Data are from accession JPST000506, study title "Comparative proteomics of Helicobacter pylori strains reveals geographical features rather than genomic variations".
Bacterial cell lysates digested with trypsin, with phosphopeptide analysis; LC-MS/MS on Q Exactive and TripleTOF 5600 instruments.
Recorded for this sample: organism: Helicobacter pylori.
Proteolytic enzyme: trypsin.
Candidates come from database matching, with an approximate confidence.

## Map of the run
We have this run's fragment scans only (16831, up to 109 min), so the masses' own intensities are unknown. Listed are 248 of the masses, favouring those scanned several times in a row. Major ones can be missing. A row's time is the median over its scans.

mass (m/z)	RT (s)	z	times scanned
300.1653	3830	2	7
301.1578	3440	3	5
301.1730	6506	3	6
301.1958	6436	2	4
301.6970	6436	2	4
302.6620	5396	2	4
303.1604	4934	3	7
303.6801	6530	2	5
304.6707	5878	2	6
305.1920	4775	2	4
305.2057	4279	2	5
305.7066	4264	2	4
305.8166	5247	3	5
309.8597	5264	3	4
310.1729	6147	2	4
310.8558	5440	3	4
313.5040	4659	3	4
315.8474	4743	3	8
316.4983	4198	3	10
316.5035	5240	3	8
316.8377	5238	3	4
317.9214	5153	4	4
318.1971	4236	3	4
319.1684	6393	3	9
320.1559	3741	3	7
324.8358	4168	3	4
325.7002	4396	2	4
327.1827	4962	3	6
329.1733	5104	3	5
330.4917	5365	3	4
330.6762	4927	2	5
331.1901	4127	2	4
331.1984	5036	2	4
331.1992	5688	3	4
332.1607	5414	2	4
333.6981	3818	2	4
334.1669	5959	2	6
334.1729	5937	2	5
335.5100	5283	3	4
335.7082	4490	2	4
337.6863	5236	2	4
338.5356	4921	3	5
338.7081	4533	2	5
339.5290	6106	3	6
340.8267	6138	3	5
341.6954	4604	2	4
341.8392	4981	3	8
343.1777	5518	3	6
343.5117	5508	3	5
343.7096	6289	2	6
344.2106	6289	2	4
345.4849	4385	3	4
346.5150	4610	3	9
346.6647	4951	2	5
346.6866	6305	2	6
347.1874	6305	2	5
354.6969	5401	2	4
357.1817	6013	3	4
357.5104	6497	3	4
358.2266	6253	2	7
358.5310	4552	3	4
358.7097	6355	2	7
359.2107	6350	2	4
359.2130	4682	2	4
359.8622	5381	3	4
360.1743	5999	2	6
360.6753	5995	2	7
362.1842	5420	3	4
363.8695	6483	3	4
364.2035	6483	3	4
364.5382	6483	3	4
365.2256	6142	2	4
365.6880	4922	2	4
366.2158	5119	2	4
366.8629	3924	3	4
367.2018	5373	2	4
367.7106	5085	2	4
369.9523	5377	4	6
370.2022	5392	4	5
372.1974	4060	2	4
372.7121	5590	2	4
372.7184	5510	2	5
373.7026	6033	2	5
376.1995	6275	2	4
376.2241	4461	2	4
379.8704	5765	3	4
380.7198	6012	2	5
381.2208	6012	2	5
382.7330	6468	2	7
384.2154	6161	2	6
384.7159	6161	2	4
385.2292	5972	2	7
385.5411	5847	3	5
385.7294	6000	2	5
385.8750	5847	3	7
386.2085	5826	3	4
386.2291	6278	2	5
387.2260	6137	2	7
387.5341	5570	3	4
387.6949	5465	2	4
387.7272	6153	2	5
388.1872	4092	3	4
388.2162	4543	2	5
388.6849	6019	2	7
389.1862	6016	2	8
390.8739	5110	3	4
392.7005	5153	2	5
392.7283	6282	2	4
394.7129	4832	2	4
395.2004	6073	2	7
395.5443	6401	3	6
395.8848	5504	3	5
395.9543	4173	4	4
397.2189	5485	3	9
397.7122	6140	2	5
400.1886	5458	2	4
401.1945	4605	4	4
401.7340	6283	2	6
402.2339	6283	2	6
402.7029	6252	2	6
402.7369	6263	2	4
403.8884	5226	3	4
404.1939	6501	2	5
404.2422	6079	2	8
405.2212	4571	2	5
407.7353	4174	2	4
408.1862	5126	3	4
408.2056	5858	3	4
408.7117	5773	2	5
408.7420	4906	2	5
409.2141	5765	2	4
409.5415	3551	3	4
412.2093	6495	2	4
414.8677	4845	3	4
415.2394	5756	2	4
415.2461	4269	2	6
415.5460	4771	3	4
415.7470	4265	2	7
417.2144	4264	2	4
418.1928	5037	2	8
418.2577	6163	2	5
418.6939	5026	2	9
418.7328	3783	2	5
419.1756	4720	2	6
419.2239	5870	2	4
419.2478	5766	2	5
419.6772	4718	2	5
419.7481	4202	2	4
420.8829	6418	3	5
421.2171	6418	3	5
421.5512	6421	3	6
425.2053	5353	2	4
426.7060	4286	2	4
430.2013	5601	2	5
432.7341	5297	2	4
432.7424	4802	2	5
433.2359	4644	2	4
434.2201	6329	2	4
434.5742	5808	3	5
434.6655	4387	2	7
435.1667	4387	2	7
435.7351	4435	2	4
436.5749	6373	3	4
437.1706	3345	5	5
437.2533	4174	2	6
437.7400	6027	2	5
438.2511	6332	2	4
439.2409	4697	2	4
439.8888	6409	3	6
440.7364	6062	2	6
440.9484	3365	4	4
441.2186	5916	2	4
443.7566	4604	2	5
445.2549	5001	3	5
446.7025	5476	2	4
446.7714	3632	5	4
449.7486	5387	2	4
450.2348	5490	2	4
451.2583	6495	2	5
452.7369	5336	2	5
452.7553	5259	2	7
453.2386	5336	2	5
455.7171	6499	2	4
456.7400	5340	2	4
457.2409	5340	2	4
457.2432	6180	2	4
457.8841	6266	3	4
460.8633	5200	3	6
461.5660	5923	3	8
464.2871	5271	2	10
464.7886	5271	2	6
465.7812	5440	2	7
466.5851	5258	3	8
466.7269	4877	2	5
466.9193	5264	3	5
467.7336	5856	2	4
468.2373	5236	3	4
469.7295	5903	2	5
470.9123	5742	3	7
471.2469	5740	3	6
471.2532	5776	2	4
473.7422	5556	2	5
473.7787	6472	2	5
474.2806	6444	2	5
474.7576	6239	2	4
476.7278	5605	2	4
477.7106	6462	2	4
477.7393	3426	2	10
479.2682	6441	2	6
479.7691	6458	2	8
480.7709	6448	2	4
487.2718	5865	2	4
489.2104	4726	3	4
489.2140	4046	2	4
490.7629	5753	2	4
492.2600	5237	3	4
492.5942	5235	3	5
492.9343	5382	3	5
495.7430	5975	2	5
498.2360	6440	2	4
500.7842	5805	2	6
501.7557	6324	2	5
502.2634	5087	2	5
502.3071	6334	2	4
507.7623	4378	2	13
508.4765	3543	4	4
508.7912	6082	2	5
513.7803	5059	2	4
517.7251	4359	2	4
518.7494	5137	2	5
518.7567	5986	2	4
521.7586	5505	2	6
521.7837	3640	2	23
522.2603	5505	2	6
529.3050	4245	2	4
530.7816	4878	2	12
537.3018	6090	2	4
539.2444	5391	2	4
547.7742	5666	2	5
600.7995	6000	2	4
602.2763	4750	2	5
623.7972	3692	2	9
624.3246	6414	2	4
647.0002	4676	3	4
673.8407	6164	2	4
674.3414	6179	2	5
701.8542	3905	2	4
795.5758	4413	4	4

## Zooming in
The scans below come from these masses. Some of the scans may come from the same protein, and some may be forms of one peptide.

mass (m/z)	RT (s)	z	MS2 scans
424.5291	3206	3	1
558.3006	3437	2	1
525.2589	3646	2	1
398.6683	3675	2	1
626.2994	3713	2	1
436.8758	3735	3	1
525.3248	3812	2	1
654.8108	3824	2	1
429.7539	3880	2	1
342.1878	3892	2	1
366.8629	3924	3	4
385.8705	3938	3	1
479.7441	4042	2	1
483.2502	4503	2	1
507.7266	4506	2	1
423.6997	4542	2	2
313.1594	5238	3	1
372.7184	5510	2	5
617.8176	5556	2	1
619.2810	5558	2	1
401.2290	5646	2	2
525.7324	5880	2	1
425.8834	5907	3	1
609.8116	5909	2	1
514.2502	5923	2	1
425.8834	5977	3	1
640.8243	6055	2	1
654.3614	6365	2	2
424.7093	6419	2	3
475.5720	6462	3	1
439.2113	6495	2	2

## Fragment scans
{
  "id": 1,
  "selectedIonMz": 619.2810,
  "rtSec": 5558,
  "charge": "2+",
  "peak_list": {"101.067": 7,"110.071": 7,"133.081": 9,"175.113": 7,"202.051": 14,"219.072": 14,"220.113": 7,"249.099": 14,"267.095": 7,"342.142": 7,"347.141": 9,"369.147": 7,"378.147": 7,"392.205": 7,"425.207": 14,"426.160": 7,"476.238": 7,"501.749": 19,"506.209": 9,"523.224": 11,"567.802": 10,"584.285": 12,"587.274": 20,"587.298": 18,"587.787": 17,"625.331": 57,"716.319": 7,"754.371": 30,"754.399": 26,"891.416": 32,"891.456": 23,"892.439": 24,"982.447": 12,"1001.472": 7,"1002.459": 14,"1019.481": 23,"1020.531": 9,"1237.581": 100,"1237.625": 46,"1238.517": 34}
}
Ion assignments: 425.207 [y3 +YSR], 625.331 [y5 +SL], 754.371 [y6 +E], 891.416 [y7 +H], 1019.481 [y8 +Q], 347.141 [b3 +AM[+15.9949]Q], 1001.472 [y8-H2O], 1002.459 [y8-NH3], 523.224 [b9-H2O++], 110.071 [imm H]
Candidate sequences:
* AM[+15.9949]QHESLYSR	99%
Protein: a variant or close relative of Urease accessory protein UreF (ureF, A0A6F8EFB2)

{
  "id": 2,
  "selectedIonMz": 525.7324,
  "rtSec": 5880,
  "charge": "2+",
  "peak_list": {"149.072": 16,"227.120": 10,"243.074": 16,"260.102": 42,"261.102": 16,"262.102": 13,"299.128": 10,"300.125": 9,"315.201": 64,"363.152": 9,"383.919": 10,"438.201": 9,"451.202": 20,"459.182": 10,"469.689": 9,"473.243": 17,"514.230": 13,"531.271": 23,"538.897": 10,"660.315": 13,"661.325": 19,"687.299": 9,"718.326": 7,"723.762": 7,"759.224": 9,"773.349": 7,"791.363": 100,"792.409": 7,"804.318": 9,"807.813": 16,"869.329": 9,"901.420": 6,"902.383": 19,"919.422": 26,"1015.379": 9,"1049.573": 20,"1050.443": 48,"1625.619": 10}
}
Ion assignments: 315.201 [y3 +PAK], 531.271 [y5 +SE], 660.315 [y6 +E], 791.363 [y7 +M], 919.422 [y8 +Q], 260.102 [b2 +MQ], 773.349 [y7-H2O], 901.420 [y8-H2O], 902.383 [y8-NH3], 451.202 [y8-H2O++], 243.074 [b2-NH3], 363.152 [a3]
Candidate sequences:
* MQMESEPAK	99%
Protein: Chaperone protein ClpB (clpB, P71404)

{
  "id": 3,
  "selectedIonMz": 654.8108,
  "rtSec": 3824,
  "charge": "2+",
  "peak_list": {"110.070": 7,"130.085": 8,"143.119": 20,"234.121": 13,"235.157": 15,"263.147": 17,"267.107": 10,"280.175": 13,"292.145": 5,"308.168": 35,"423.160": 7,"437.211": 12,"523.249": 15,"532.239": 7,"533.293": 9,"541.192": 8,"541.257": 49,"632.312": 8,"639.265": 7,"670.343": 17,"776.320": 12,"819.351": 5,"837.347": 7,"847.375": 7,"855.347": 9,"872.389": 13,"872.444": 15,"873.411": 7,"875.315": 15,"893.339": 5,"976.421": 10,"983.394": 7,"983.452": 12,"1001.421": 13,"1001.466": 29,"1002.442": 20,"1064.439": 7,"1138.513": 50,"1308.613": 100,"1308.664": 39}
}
Ion assignments: 533.293 [y5], 670.343 [y6 +H], 1001.466 [y9 +ESD], 1138.513 [y10 +H], 308.168 [b2 +[+57.0215]-LH], 437.211 [b3 +E], 639.265 [b5 +SD], 776.320 [b6 +H], 847.375 [b7 +A], 976.421 [b8 +E], 130.085 [y1-NH3], 983.452 [y9-H2O], 143.119 [a1], 280.175 [a2], 1308.613 [prec], 110.070 [imm H]
Candidate sequences:
* [+57.0215]-LHESDHAESVK	80%
* LH[+57.0215]ESDHAESVK	10%
Protein: Peptide methionine sulfoxide reductase MsrA/MsrB (msrAB, Q9ZMK8)

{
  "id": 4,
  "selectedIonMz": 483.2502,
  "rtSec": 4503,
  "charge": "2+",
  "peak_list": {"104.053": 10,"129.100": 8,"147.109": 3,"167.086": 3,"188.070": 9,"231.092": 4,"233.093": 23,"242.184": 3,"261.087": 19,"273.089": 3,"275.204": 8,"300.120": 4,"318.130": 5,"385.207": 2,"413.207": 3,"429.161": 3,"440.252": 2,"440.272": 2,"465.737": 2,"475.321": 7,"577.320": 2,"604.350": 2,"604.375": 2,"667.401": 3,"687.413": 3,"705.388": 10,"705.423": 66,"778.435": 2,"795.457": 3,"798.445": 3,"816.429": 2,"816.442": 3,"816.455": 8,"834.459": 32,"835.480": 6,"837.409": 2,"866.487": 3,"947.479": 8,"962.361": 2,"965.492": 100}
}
Ion assignments: 275.204 [y2 +KK], 475.321 [y4 +SL], 604.375 [y5 +E], 705.423 [y6 +T], 834.459 [y7 +E], 261.087 [b2 +ME], 687.413 [y6-H2O], 816.442 [y7-H2O], 233.093 [a2], 965.492 [prec], 242.184 [internal-LK], 300.120 [internal-TES-H2O], 318.130 [internal-TES], 104.053 [imm M]
Candidate sequences:
* METESLKK	99%
Protein: a variant or close relative of Chaperone protein ClpB (clpB, P71404)

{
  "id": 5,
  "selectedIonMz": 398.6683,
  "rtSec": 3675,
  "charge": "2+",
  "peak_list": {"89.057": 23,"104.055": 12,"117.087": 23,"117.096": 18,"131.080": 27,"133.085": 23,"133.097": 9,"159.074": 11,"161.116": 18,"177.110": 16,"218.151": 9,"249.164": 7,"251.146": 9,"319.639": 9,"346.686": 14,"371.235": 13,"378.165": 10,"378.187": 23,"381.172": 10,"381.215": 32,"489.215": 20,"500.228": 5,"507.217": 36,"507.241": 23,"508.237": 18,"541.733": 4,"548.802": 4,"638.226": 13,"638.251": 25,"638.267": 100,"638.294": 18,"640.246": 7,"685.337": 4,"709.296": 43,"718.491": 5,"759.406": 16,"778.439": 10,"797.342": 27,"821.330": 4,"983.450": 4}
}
Ion assignments: 218.151 [y2 +AK], 378.187 [y3 +C[+57.0215]], 507.217 [y4 +E], 638.267 [y5 +M], 319.639 [y5++], 709.296 [y6 +A], 159.074 [b2 +SA], 489.215 [y4-H2O], 131.080 [a2], 104.055 [imm M]
Candidate sequences:
* SAMEC[+57.0215]AK	95%
Protein: Orotate phosphoribosyltransferase (pyrE, A0A1A9HBE0)

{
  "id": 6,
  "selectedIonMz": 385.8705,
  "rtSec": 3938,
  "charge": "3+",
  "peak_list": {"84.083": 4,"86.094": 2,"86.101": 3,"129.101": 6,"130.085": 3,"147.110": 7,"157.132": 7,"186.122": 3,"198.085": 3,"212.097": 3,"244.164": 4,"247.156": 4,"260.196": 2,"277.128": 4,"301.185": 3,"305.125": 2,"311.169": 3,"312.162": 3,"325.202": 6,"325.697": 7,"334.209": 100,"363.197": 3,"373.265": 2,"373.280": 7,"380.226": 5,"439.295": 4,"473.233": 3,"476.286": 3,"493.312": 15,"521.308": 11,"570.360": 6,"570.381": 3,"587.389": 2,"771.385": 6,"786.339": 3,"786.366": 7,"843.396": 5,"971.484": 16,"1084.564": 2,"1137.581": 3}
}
Ion assignments: 147.110 [y1 +K], 244.164 [y2 +P], 473.233 [y4 +DN], 843.396 [y7 +PTD[+57.0215]], 971.484 [y8 +K], 1084.564 [y9 +I], 129.101 [y1-H2O], 130.085 [y1-NH3], 493.312 [b5-H2O], 247.156 [b5-H2O++], 157.132 [a2], 86.094 [imm L/I]
Candidate sequences:
* AIKPTD[+57.0215]DNPK	35%
* AIK[+57.0215]PTDDNPK	20%
* [+57.0215]-AIKPTDDNPK	15%
Protein: Large ribosomal subunit protein uL24 (rplX, P56049), if the peptide is right

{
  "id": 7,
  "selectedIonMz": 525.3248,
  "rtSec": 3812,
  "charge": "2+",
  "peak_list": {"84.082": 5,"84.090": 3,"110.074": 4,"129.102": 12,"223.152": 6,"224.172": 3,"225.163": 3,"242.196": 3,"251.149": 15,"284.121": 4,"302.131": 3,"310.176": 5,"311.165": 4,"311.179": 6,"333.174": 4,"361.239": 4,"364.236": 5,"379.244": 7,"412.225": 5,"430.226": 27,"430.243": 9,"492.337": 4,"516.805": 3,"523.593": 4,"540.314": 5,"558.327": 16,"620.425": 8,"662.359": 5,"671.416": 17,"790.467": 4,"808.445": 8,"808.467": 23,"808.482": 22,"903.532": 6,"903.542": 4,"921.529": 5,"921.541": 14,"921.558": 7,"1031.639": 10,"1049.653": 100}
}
Ion assignments: 333.174 [y3 +GEK], 430.226 [y4 +P], 558.327 [y5 +K], 671.416 [y6 +L], 808.467 [y7 +H], 921.558 [y8 +L], 379.244 [b3 +KLH], 492.337 [b4 +L], 620.425 [b5 +K], 903.542 [b8 +PGE], 129.102 [y1-H2O], 412.225 [y4-H2O], 540.314 [y5-H2O], 790.467 [y7-H2O], 224.172 [b2-H2O], 225.163 [b2-NH3], 361.239 [b3-H2O], 516.805 [prec-NH3++], 1049.653 [prec], 364.236 [internal-LHL], 110.074 [imm H]
Candidate sequences:
* KLHLKPGEK	99%
Protein: Cyclopropane fatty acid synthase (cfaS, A0AAW8XGQ5)

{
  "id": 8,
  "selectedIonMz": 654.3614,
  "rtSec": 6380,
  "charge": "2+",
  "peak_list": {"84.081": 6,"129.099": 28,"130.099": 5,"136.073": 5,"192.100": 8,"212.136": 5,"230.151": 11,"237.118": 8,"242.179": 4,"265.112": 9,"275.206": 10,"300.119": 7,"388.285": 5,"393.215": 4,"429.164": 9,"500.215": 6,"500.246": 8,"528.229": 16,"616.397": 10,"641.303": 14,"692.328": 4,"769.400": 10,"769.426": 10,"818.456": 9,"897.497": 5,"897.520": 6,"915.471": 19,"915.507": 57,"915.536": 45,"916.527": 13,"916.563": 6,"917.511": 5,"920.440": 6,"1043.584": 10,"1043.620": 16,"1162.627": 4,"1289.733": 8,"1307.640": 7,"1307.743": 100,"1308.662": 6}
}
Ion assignments: 275.206 [y2 +KK], 388.285 [y3 +L], 616.397 [y5 +EV], 818.456 [y7 +SD], 915.507 [y8 +P], 1043.620 [y9 +K], 265.112 [b2 +YT], 393.215 [b3 +K], 692.328 [b6 +PSD], 920.440 [b8 +EV], 897.497 [y8-H2O], 237.118 [a2], 300.119 [internal-PSD], 528.229 [internal-PSDEV], 84.081 [imm K-NH3], 136.073 [imm Y]
Candidate sequences:
* YTKPSDEVLKK	99%
Protein: Peptide methionine sulfoxide reductase MsrA/MsrB (msrAB, Q9ZMK8)

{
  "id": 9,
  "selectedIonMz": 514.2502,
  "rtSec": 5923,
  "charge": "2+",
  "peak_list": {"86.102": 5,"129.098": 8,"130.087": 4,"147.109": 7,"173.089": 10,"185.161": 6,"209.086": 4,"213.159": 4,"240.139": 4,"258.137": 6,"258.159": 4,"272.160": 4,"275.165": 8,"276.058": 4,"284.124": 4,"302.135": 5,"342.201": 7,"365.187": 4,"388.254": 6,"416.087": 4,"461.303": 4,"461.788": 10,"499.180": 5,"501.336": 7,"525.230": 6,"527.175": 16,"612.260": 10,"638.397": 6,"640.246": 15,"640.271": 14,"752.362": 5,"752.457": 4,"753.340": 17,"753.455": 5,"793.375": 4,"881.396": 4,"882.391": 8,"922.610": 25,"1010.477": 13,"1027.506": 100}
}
Ion assignments: 388.254 [y3 +LQK], 501.336 [y4 +L], 638.397 [y5 +H], 527.175 [b4], 640.246 [b5 +L], 753.340 [b6 +L], 881.396 [b7 +Q], 130.087 [y1-NH3]
Candidate sequences:
* DC[+57.0215]NHLLQK	99%
Protein: Pimelyl-ACP methyl ester esterase BioV (bioV, A0ABD7CBM5)

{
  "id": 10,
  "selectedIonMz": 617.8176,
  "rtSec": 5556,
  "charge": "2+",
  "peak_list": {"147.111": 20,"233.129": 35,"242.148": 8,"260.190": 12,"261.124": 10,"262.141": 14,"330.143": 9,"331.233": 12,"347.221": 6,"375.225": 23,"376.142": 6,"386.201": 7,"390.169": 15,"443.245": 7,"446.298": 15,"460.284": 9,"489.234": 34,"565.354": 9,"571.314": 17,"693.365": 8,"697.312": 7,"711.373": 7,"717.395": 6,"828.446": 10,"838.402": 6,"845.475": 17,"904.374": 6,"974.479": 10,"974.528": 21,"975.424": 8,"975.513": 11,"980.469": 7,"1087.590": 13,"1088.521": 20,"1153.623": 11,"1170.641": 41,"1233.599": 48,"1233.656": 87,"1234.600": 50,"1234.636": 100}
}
Ion assignments: 147.111 [y1 +K], 331.233 [y3 +AL], 460.284 [y4 +E], 845.475 [y7 +QKE], 974.528 [y8 +E], 1087.590 [y9 +L], 261.124 [b2 +M[+15.9949]L], 390.169 [b3 +E], 1088.521 [b9], 443.245 [y4-NH3], 571.314 [y5-H2O], 828.446 [y7-NH3], 233.129 [a2], 1234.636 [prec], 386.201 [internal-EQK]
Candidate sequences:
* M[+15.9949]LEQKEEALK	99%
Protein: DUF2130 domain-containing protein (F7218_06250, A0A7K1P1I7)

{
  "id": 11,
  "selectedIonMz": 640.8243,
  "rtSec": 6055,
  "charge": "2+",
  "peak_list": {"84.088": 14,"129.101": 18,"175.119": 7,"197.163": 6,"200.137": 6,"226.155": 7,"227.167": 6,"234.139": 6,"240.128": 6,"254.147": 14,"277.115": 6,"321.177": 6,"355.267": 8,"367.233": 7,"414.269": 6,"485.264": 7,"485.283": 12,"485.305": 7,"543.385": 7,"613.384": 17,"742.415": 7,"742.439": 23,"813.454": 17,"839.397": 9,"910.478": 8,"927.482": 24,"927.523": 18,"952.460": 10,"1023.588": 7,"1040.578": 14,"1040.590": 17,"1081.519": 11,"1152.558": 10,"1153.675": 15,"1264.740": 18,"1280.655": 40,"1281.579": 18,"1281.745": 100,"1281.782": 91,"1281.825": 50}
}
Ion assignments: 321.177 [y3 +SSK], 839.397 [y7], 952.460 [y8 +I], 1081.519 [y9 +E], 1152.558 [y10 +A], 200.137 [b2 +KA], 129.101 [y1-H2O], 1280.655 [prec]
Candidate sequences:
* KAEIFENQSSK	90%
Protein: Flagellar basal body rod protein FlgB (flgB, A0A3G5ANC1)
Further peaks fit a co-eluting peptide: KLINAEKPNVR [z=2] - 175.119 [y1], 485.283 [y4], 813.454 [y7], 1040.590 [y9], 1153.675 [y10]

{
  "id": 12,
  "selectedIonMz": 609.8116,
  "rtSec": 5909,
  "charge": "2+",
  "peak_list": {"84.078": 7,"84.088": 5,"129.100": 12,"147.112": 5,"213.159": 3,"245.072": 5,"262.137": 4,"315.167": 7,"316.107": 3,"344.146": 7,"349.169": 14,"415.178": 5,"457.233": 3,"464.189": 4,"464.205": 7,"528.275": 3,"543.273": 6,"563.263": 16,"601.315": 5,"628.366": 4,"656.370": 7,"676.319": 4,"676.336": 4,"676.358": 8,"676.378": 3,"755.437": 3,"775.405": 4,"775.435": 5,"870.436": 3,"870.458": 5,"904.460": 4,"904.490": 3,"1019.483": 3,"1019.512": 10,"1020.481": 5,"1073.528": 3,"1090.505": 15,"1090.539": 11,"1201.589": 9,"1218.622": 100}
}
Ion assignments: 147.112 [y1 +K], 262.137 [y2 +D], 349.169 [y3 +S], 464.205 [y4 +D], 563.263 [y5 +V], 676.358 [y6 +I], 775.405 [y7 +V], 904.460 [y8 +E], 1019.483 [y9 +D], 1090.539 [y10 +A], 315.167 [b3 +KAD], 543.273 [b5 +EV], 656.370 [b6 +I], 755.437 [b7 +V], 870.458 [b8 +D], 628.366 [a6], 1218.622 [prec], 344.146 [internal-DEV], 415.178 [internal-ADEV]
Candidate sequences:
* KADEVIVDSDK	99%
Protein: a variant or close relative of Peptide methionine sulfoxide reductase MsrA/MsrB (msrAB, Q9ZMK8)

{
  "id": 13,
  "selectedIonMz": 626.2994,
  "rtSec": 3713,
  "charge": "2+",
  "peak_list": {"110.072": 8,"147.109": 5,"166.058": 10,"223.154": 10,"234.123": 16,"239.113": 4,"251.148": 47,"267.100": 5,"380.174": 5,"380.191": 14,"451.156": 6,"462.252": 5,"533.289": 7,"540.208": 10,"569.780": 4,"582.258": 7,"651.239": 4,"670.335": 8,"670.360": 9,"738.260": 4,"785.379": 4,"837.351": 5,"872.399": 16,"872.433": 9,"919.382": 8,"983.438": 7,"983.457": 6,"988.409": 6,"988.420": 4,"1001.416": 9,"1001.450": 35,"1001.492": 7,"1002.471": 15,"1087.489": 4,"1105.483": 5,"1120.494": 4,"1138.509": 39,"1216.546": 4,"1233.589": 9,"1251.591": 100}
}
Ion assignments: 147.109 [y1 +K], 462.252 [y4 +ESV], 533.289 [y5 +A], 670.360 [y6 +H], 785.379 [y7 +D], 872.399 [y8 +S], 1001.450 [y9 +E], 1138.509 [y10 +H], 251.148 [b2 +LH], 380.191 [b3 +E], 582.258 [b5 +SD], 919.382 [b8 +HAE], 1105.483 [b10 +SV], 983.438 [y9-H2O], 1120.494 [y10-H2O], 988.409 [b9-H2O], 1087.489 [b10-H2O], 223.154 [a2], 1251.591 [prec], 110.072 [imm H]
Candidate sequences:
* LHESDHAESVK	99%
Protein: Peptide methionine sulfoxide reductase MsrA/MsrB (msrAB, Q9ZMK8)

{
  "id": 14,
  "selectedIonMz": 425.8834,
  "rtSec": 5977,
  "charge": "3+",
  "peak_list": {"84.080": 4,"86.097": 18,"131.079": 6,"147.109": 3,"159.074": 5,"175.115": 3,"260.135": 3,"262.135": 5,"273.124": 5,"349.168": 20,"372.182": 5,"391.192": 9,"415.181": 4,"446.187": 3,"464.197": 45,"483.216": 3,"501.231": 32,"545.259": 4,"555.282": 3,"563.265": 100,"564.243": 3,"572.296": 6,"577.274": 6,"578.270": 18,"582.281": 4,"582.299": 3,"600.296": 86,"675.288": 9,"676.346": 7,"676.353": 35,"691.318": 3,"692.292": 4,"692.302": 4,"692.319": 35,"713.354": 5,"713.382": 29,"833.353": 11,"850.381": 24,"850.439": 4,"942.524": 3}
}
Against scan 12, this peptide measures about 57.02 Da heavier. Recurring here: scan 12's y2, y3, y4, y5 and y6. Shifted by that mass: scan 12's b3 to 372.182, b5 to 600.296, b6 to 713.382.
Ion assignments: 262.135 [y2 +DK], 349.168 [y3 +S], 464.197 [y4 +D], 563.265 [y5 +V], 676.353 [y6 +I], 372.182 [b3 +[+57.0215]-KAD], 501.231 [b4 +E], 600.296 [b5 +V], 713.382 [b6 +I], 446.187 [y4-H2O], 545.259 [y5-H2O], 483.216 [b4-H2O], 582.281 [b5-H2O], 415.181 [internal-ADEV], 84.080 [imm K-NH3], 86.097 [imm L/I]
Candidate sequences:
* [+57.0215]-KADEVIVDSDK	55%
* K[+57.0215]ADEVIVDSDK	10%
* KAD[+57.0215]EVIVDSDK	10%
Protein: a variant or close relative of Peptide methionine sulfoxide reductase MsrA/MsrB (msrAB, Q9ZMK8), if the peptide is right

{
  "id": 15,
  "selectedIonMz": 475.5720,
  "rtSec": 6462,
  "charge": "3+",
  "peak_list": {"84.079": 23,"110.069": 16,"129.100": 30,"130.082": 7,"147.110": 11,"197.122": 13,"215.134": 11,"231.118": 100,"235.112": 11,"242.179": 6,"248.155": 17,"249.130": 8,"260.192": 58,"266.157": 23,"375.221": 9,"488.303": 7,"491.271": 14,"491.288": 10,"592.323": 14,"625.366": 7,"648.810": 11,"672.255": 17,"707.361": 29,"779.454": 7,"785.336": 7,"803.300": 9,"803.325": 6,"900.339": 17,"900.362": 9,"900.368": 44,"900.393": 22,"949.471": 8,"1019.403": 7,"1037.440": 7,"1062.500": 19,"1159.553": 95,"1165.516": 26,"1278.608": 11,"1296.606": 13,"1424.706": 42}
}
Ion assignments: 147.110 [y1 +K], 260.192 [y2 +L], 375.221 [y3 +D], 488.303 [y4 +I], 625.366 [y5 +H], 1062.500 [y9], 1159.553 [y10 +P], 1296.606 [y11 +H], 648.810 [y11++], 266.157 [b2 +KH], 1165.516 [b10], 1278.608 [b11 +L], 248.155 [b2-H2O], 249.130 [b2-NH3], 1424.706 [prec], 672.255 [internal-PGGYC[+57.0215]H], 84.079 [imm K-NH3], 110.069 [imm H]
Candidate sequences:
* KHPGGYC[+57.0215]HIDLK	99%
Protein: Peptide methionine sulfoxide reductase MsrA/MsrB (msrAB, Q9ZMK8)

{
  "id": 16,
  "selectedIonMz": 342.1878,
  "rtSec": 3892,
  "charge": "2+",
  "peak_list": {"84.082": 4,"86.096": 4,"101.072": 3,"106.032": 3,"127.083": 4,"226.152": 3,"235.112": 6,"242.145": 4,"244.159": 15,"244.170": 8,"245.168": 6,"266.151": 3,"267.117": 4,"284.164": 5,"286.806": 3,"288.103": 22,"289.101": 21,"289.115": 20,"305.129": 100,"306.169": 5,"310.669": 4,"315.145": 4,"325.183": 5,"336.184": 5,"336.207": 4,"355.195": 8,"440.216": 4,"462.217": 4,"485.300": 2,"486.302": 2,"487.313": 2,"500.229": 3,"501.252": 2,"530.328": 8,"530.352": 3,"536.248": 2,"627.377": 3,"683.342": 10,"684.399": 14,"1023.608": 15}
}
Ion assignments: none
Candidate sequences: unknown

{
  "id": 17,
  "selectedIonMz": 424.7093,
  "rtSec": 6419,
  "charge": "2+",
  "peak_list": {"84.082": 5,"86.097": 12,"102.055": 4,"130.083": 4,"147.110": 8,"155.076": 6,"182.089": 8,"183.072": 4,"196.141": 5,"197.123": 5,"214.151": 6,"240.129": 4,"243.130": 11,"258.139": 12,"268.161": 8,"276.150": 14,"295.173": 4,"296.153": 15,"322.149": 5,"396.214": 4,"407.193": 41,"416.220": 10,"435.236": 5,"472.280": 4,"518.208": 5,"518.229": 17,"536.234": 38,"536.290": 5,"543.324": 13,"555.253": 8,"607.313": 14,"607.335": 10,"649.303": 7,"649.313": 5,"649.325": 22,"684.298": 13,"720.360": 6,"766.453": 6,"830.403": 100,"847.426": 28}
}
Ion assignments: 147.110 [y1 +K], 276.150 [y2 +E], 407.193 [y3 +M], 536.234 [y4 +E], 649.325 [y5 +L], 720.360 [y6 +A], 130.083 [y1-NH3], 258.139 [y2-H2O], 518.229 [y4-H2O], 182.089 [b2-H2O], 183.072 [b2-NH3], 295.173 [b3-H2O], 296.153 [b3-NH3], 555.253 [b5-H2O], 684.298 [b6-H2O], 86.097 [imm L/I], 102.055 [imm E]
Candidate sequences:
* QALEMEK	99%
Protein: Chaperone protein ClpB (clpB, P71404)

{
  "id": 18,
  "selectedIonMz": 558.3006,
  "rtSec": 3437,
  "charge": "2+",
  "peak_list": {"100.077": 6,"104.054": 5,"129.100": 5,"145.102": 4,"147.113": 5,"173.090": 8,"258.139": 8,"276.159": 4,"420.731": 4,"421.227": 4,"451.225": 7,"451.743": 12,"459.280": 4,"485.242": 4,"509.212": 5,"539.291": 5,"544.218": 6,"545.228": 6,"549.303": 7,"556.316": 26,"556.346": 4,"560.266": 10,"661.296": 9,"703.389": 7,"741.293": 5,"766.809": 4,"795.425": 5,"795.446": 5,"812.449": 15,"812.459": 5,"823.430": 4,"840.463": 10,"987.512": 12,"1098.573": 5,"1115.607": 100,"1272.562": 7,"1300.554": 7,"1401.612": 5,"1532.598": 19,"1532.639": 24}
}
Ion assignments: 147.113 [y1 +K], 276.159 [y2 +E], 451.743 [y7++], 556.316 [b4], 703.389 [b5 +F], 840.463 [b6 +H], 420.731 [b6++], 485.242 [b7++ +E], 539.291 [b4-NH3], 823.430 [b6-NH3], 812.459 [a6], 549.303 [prec-H2O++], 1115.607 [prec]
Candidate sequences:
* [+57.0215]-RVKDFHEK	40%
* RVK[+57.0215]DFHEK	5%
* RVKD[+57.0215]FHEK	5%
Protein: 26 kDa antigen (F7218_02555, Q93SI8), if the peptide is right

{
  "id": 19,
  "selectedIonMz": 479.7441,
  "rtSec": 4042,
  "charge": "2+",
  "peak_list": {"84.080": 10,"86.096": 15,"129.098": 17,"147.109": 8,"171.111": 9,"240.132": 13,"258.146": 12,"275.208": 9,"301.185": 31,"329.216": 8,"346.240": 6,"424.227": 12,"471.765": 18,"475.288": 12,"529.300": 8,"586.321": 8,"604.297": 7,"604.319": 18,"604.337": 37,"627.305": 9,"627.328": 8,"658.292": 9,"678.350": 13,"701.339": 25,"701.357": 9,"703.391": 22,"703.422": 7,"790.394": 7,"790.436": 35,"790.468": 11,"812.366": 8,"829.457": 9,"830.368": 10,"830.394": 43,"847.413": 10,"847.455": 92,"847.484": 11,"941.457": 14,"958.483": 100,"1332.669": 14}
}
Ion assignments: 147.109 [y1 +K], 301.185 [y3 +GP], 529.300 [y5 +LD], 701.339 [y7 +GD], 830.394 [y8 +E], 258.146 [b2 +KE], 658.292 [b6], 812.366 [b8 +GP], 627.305 [y6-NH3], 240.132 [b2-H2O], 958.483 [prec], 84.080 [imm K-NH3], 86.096 [imm L/I]
Candidate sequences:
* KEGDLDGPK	99%
Protein: Iron-sulfur cluster-binding protein (DD776_01115, A0A438W3E0)

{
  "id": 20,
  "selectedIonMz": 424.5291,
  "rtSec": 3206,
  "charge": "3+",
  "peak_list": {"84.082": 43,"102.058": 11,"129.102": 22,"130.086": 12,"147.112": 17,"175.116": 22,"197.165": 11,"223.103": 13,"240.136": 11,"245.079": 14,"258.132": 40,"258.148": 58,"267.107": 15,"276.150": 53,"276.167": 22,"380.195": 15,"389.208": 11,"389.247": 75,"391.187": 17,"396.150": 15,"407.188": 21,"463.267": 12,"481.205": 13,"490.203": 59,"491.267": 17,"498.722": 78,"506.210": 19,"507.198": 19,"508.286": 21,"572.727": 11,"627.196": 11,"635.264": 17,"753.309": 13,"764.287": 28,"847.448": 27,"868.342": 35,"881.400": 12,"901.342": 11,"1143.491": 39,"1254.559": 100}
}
Ion assignments: 147.112 [y1 +K], 276.150 [y2 +E], 391.187 [y3 +D], 506.210 [y4 +D], 635.264 [y5 +E], 764.287 [y6 +E], 901.342 [y7 +H], 1143.491 [y9 +IE], 508.286 [b4], 881.400 [b7 +EED], 498.722 [b8++ +D], 129.102 [y1-H2O], 130.086 [y1-NH3], 258.148 [y2-H2O], 507.198 [y8-NH3++], 491.267 [b4-NH3], 490.203 [b8-NH3++], 267.107 [internal-EH], 380.195 [internal-IEH], 396.150 [internal-EHE], 84.082 [imm K-NH3]
Candidate sequences:
* KIEHEEDDEK	99%
Protein: Lipoprotein (F7218_02860, A0A7K1NZE9)

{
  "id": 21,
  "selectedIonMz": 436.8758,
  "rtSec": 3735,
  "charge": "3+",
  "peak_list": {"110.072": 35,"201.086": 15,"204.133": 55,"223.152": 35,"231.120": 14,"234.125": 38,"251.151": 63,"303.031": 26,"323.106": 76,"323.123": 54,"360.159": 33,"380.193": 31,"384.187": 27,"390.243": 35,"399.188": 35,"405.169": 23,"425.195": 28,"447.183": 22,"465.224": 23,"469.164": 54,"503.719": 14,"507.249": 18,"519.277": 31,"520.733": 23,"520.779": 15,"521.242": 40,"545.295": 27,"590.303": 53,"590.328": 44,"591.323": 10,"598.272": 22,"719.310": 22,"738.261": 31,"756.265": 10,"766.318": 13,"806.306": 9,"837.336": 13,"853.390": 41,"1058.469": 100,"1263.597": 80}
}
Ion assignments: none
Candidate sequences: no confident match

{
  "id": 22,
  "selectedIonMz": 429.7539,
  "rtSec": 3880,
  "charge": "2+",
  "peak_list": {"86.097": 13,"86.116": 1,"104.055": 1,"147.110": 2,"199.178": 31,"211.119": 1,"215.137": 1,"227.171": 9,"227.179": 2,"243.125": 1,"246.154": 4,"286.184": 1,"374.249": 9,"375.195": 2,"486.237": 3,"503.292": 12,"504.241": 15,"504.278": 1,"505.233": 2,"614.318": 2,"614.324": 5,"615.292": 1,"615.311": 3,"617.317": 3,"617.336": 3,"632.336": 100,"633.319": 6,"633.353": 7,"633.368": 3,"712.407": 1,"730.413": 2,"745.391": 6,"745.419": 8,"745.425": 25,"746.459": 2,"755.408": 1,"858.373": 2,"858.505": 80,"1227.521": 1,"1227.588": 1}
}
Ion assignments: 147.110 [y1 +K], 374.249 [y3 +AR], 503.292 [y4 +E], 632.336 [y5 +E], 745.419 [y6 +I], 227.179 [b2 +II], 712.407 [b6], 286.184 [y2-NH3], 614.324 [y5-H2O], 615.311 [y5-NH3], 199.178 [a2], 858.505 [prec], 86.097 [imm L/I]
Candidate sequences:
* IIEEARK	99%
Protein: DUF2130 domain-containing protein (F7218_06250, A0A7K1P1I7)

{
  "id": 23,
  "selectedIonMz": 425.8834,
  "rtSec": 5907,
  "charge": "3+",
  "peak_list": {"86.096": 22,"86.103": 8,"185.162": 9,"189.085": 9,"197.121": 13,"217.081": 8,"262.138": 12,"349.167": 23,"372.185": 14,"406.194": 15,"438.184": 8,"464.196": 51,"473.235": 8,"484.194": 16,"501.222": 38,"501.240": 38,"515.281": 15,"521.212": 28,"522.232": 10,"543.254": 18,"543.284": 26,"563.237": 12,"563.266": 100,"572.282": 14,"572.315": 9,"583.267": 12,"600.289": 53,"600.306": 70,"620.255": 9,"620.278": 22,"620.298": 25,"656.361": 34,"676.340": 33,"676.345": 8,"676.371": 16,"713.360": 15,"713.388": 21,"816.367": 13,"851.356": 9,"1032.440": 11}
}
Ion assignments: none
Candidate sequences: no confident match

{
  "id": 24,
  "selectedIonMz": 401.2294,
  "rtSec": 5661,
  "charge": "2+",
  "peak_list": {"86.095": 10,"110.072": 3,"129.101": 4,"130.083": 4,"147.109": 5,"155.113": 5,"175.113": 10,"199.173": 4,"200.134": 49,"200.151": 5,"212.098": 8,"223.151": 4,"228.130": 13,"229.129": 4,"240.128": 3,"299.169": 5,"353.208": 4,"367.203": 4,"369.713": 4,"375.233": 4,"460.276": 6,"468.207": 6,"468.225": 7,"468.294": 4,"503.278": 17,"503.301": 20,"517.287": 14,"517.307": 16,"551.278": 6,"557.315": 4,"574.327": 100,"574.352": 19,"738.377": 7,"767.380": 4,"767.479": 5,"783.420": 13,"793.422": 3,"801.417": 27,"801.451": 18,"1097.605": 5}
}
Ion assignments: none
Candidate sequences: none found

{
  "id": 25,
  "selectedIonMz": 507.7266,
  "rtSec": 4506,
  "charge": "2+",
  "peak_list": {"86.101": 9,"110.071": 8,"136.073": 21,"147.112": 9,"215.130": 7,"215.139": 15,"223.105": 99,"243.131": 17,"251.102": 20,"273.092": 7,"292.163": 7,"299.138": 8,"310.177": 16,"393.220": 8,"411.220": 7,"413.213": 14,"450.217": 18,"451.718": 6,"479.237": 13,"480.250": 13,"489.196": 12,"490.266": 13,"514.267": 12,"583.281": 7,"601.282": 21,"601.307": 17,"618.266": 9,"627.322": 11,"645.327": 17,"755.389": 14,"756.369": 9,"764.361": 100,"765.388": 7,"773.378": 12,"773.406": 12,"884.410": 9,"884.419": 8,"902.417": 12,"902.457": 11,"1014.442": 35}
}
Ion assignments: 147.112 [y1 +K], 413.213 [y3 +HE], 514.267 [y4 +T], 764.361 [y6 +YS], 251.102 [b2 +SY], 583.281 [y5-H2O], 223.105 [a2], 110.071 [imm H], 136.073 [imm Y]
Candidate sequences:
* SYYSTHEK	95%
Protein: Glycosyltransferase family 25 protein (HGK51_03035, A0ABD7CCV5)

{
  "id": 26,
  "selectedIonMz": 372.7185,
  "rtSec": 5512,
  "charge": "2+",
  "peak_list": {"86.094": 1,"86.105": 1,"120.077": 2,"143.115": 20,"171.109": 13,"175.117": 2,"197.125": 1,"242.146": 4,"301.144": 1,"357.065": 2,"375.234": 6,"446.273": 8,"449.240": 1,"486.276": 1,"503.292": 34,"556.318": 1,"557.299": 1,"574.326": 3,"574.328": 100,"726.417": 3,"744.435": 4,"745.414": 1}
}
Ion assignments: 175.117 [y1 +R], 375.234 [y3 +TV], 446.273 [y4 +A], 503.292 [y5 +G], 574.328 [y6 +A], 242.146 [b3 +GIA], 486.276 [y5-NH3], 556.318 [y6-H2O], 557.299 [y6-NH3], 744.435 [prec], 86.094 [imm L/I]
Candidate sequences:
* GIAGATVR	99%
Protein: Sensor histidine kinase CheAY (cheAY, O25153)

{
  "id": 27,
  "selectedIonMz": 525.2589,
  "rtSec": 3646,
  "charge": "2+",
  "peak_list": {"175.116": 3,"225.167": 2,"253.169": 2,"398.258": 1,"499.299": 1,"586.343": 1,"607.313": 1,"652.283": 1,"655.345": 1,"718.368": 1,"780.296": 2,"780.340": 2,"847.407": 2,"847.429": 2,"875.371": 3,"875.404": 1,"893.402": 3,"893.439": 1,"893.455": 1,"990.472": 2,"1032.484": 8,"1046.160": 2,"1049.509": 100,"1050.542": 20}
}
Ion assignments: 175.116 [y1 +R], 652.283 [y5], 780.340 [y6 +Q], 893.402 [y7 +L], 398.258 [b3 +RLQ], 499.299 [b4 +T], 875.404 [b7 +SC[+57.0215]E], 253.169 [b2-NH3], 847.407 [a7]
Candidate sequences:
* RLQTSC[+57.0215]ER	90%
Protein: Branched-chain-amino-acid aminotransferase (ilvE, Q9ZJF1)

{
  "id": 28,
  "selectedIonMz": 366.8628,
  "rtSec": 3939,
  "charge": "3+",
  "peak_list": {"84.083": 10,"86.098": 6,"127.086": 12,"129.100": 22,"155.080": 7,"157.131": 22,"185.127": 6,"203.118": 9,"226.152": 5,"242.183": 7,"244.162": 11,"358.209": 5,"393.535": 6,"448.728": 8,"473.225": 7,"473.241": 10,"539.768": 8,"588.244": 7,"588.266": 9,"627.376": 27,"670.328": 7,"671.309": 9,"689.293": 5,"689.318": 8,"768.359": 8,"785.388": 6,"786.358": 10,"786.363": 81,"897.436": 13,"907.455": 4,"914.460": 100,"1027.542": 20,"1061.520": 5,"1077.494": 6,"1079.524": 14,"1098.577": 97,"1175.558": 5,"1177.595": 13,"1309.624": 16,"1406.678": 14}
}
Ion assignments: 244.162 [y2 +PK], 358.209 [y3 +N], 473.241 [y4 +D], 588.266 [y5 +D], 689.318 [y6 +T], 786.363 [y7 +P], 914.460 [y8 +K], 1027.542 [y9 +I], 185.127 [b2 +AI], 671.309 [y6-H2O], 768.359 [y7-H2O], 897.436 [y8-NH3], 448.728 [y8-H2O++], 157.131 [a2], 1098.577 [prec], 86.098 [imm L/I]
Candidate sequences:
* AIKPTDDNPK	99%
Protein: Large ribosomal subunit protein uL24 (rplX, P56049)

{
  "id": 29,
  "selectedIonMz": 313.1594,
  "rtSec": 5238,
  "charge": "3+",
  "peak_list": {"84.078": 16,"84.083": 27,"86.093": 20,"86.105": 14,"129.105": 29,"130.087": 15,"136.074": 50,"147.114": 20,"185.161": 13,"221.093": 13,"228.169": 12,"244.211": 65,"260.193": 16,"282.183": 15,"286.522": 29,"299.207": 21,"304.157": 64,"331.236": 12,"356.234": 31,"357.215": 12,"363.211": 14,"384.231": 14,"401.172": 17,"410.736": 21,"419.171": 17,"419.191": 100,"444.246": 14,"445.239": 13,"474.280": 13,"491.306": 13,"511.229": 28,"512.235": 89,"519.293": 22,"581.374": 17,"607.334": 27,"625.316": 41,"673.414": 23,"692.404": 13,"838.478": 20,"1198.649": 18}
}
Ion assignments: none
Candidate sequences: unassigned

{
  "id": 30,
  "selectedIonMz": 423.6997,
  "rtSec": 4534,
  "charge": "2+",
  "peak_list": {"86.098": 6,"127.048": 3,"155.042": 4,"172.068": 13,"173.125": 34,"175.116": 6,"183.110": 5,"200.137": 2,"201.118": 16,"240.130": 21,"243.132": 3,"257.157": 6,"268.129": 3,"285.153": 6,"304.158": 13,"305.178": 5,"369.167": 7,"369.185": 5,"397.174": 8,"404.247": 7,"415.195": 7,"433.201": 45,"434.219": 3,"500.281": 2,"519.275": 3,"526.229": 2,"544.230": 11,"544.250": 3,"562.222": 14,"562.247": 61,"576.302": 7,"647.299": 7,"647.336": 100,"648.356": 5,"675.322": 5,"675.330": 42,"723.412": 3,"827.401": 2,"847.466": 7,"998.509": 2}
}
Ion assignments: 175.116 [y1 +R], 304.158 [y2 +E], 433.201 [y3 +E], 562.247 [y4 +E], 675.330 [y5 +I], 172.068 [b2 +GN], 285.153 [b3 +I], 544.230 [y4-H2O], 155.042 [b2-NH3], 268.129 [b3-NH3], 397.174 [b4-NH3], 257.157 [a3], 415.195 [prec-NH3++], 243.132 [internal-IE], 86.098 [imm L/I]
Candidate sequences:
* GNIEEER	99%
Protein: Acid--amine ligase YgiC (ygiC, A0AAD1G4H9)

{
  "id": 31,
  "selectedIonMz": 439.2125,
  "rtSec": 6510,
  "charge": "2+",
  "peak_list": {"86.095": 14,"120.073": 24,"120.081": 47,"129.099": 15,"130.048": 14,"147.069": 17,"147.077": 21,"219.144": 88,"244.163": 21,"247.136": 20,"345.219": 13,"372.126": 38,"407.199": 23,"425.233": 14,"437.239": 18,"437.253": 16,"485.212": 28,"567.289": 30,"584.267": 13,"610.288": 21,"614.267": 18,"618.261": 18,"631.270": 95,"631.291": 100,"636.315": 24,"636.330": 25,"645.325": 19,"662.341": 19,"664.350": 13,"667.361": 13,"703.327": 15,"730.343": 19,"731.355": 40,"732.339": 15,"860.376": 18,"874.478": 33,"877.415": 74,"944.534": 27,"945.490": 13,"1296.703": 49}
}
Ion assignments: 147.077 [y1 +Q], 407.199 [y3 +M[+15.9949]L], 631.291 [y5 +SH], 730.343 [y6 +V], 618.261 [b5], 731.355 [b6 +L], 130.048 [y1-NH3], 567.289 [y5-CH4SO], 614.267 [y5-NH3], 667.361 [b6-CH4SO], 86.095 [imm L/I], 120.081 [imm F]
Candidate sequences:
* FVSHM[+15.9949]LQ	99%
Protein: Acid--amine ligase YgiC (ygiC, A0AAD1G4H9)

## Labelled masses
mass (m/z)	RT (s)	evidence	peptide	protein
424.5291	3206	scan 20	KIEHEEDDEK	Lipoprotein (A0A7K1NZE9)
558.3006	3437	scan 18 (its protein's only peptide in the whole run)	[+57.0215]-RVKDFHEK (only a guess)	26 kDa antigen (Q93SI8), if the peptide is right (rests on one peptide)
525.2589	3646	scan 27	RLQTSC[+57.0215]ER	ilvE
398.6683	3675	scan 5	SAMEC[+57.0215]AK	pyrE
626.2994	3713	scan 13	LHESDHAESVK	msrAB
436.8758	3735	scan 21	no label	-
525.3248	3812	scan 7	KLHLKPGEK	cfaS
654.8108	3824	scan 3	[+57.0215]-LHESDHAESVK (site uncertain)	msrAB
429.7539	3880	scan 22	IIEEARK	DUF2130 domain-containing protein (A0A7K1P1I7)
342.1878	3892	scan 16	no label	-
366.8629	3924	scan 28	AIKPTDDNPK	rplX
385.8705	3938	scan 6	AIKPTD[+57.0215]DNPK (only a guess)	rplX, if the peptide is right
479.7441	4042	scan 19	KEGDLDGPK	Iron-sulfur cluster-binding protein (A0A438W3E0)
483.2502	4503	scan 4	METESLKK	a variant or close relative of clpB
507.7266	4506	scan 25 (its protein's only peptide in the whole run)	SYYSTHEK	Glycosyltransferase family 25 protein (A0ABD7CCV5) (rests on one peptide)
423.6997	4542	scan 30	GNIEEER	ygiC
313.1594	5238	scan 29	no label	-
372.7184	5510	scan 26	GIAGATVR	cheAY
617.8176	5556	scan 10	M[+15.9949]LEQKEEALK	DUF2130 domain-containing protein (A0A7K1P1I7)
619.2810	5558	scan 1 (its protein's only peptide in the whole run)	AM[+15.9949]QHESLYSR	a variant or close relative of ureF (rests on one peptide)
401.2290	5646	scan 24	no label	-
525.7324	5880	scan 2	MQMESEPAK	clpB
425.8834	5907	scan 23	no label	-
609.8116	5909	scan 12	KADEVIVDSDK	a variant or close relative of msrAB
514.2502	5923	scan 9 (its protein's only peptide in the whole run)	DC[+57.0215]NHLLQK	bioV (rests on one peptide)
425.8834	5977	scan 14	[+57.0215]-KADEVIVDSDK (uncertain)	a variant or close relative of msrAB, if the peptide is right
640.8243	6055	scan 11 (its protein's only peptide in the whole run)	KAEIFENQSSK	flgB (rests on one peptide)
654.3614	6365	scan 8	YTKPSDEVLKK	msrAB
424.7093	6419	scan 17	QALEMEK	clpB
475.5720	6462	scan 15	KHPGGYC[+57.0215]HIDLK	msrAB
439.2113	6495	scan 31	FVSHM[+15.9949]LQ	ygiC

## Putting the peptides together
- Scans 2, 4 and 17: 3 peptides of Chaperone protein ClpB (clpB, P71404) or of its close relatives.
- Scans 3, 8, 12, 13 and 15: 4 peptides of Peptide methionine sulfoxide reductase MsrA/MsrB (msrAB, Q9ZMK8) or of its close relatives. Scan 14 may belong here too.
- Scans 10 and 22: 2 peptides of DUF2130 domain-containing protein (F7218_06250, A0A7K1P1I7). These scans cover residues 60-69 and 98-104 of its 433 residues.
- Scans 30 and 31: 2 peptides of Acid--amine ligase YgiC (ygiC, A0AAD1G4H9). These scans cover residues 185-191 and 384-390 of its 390 residues.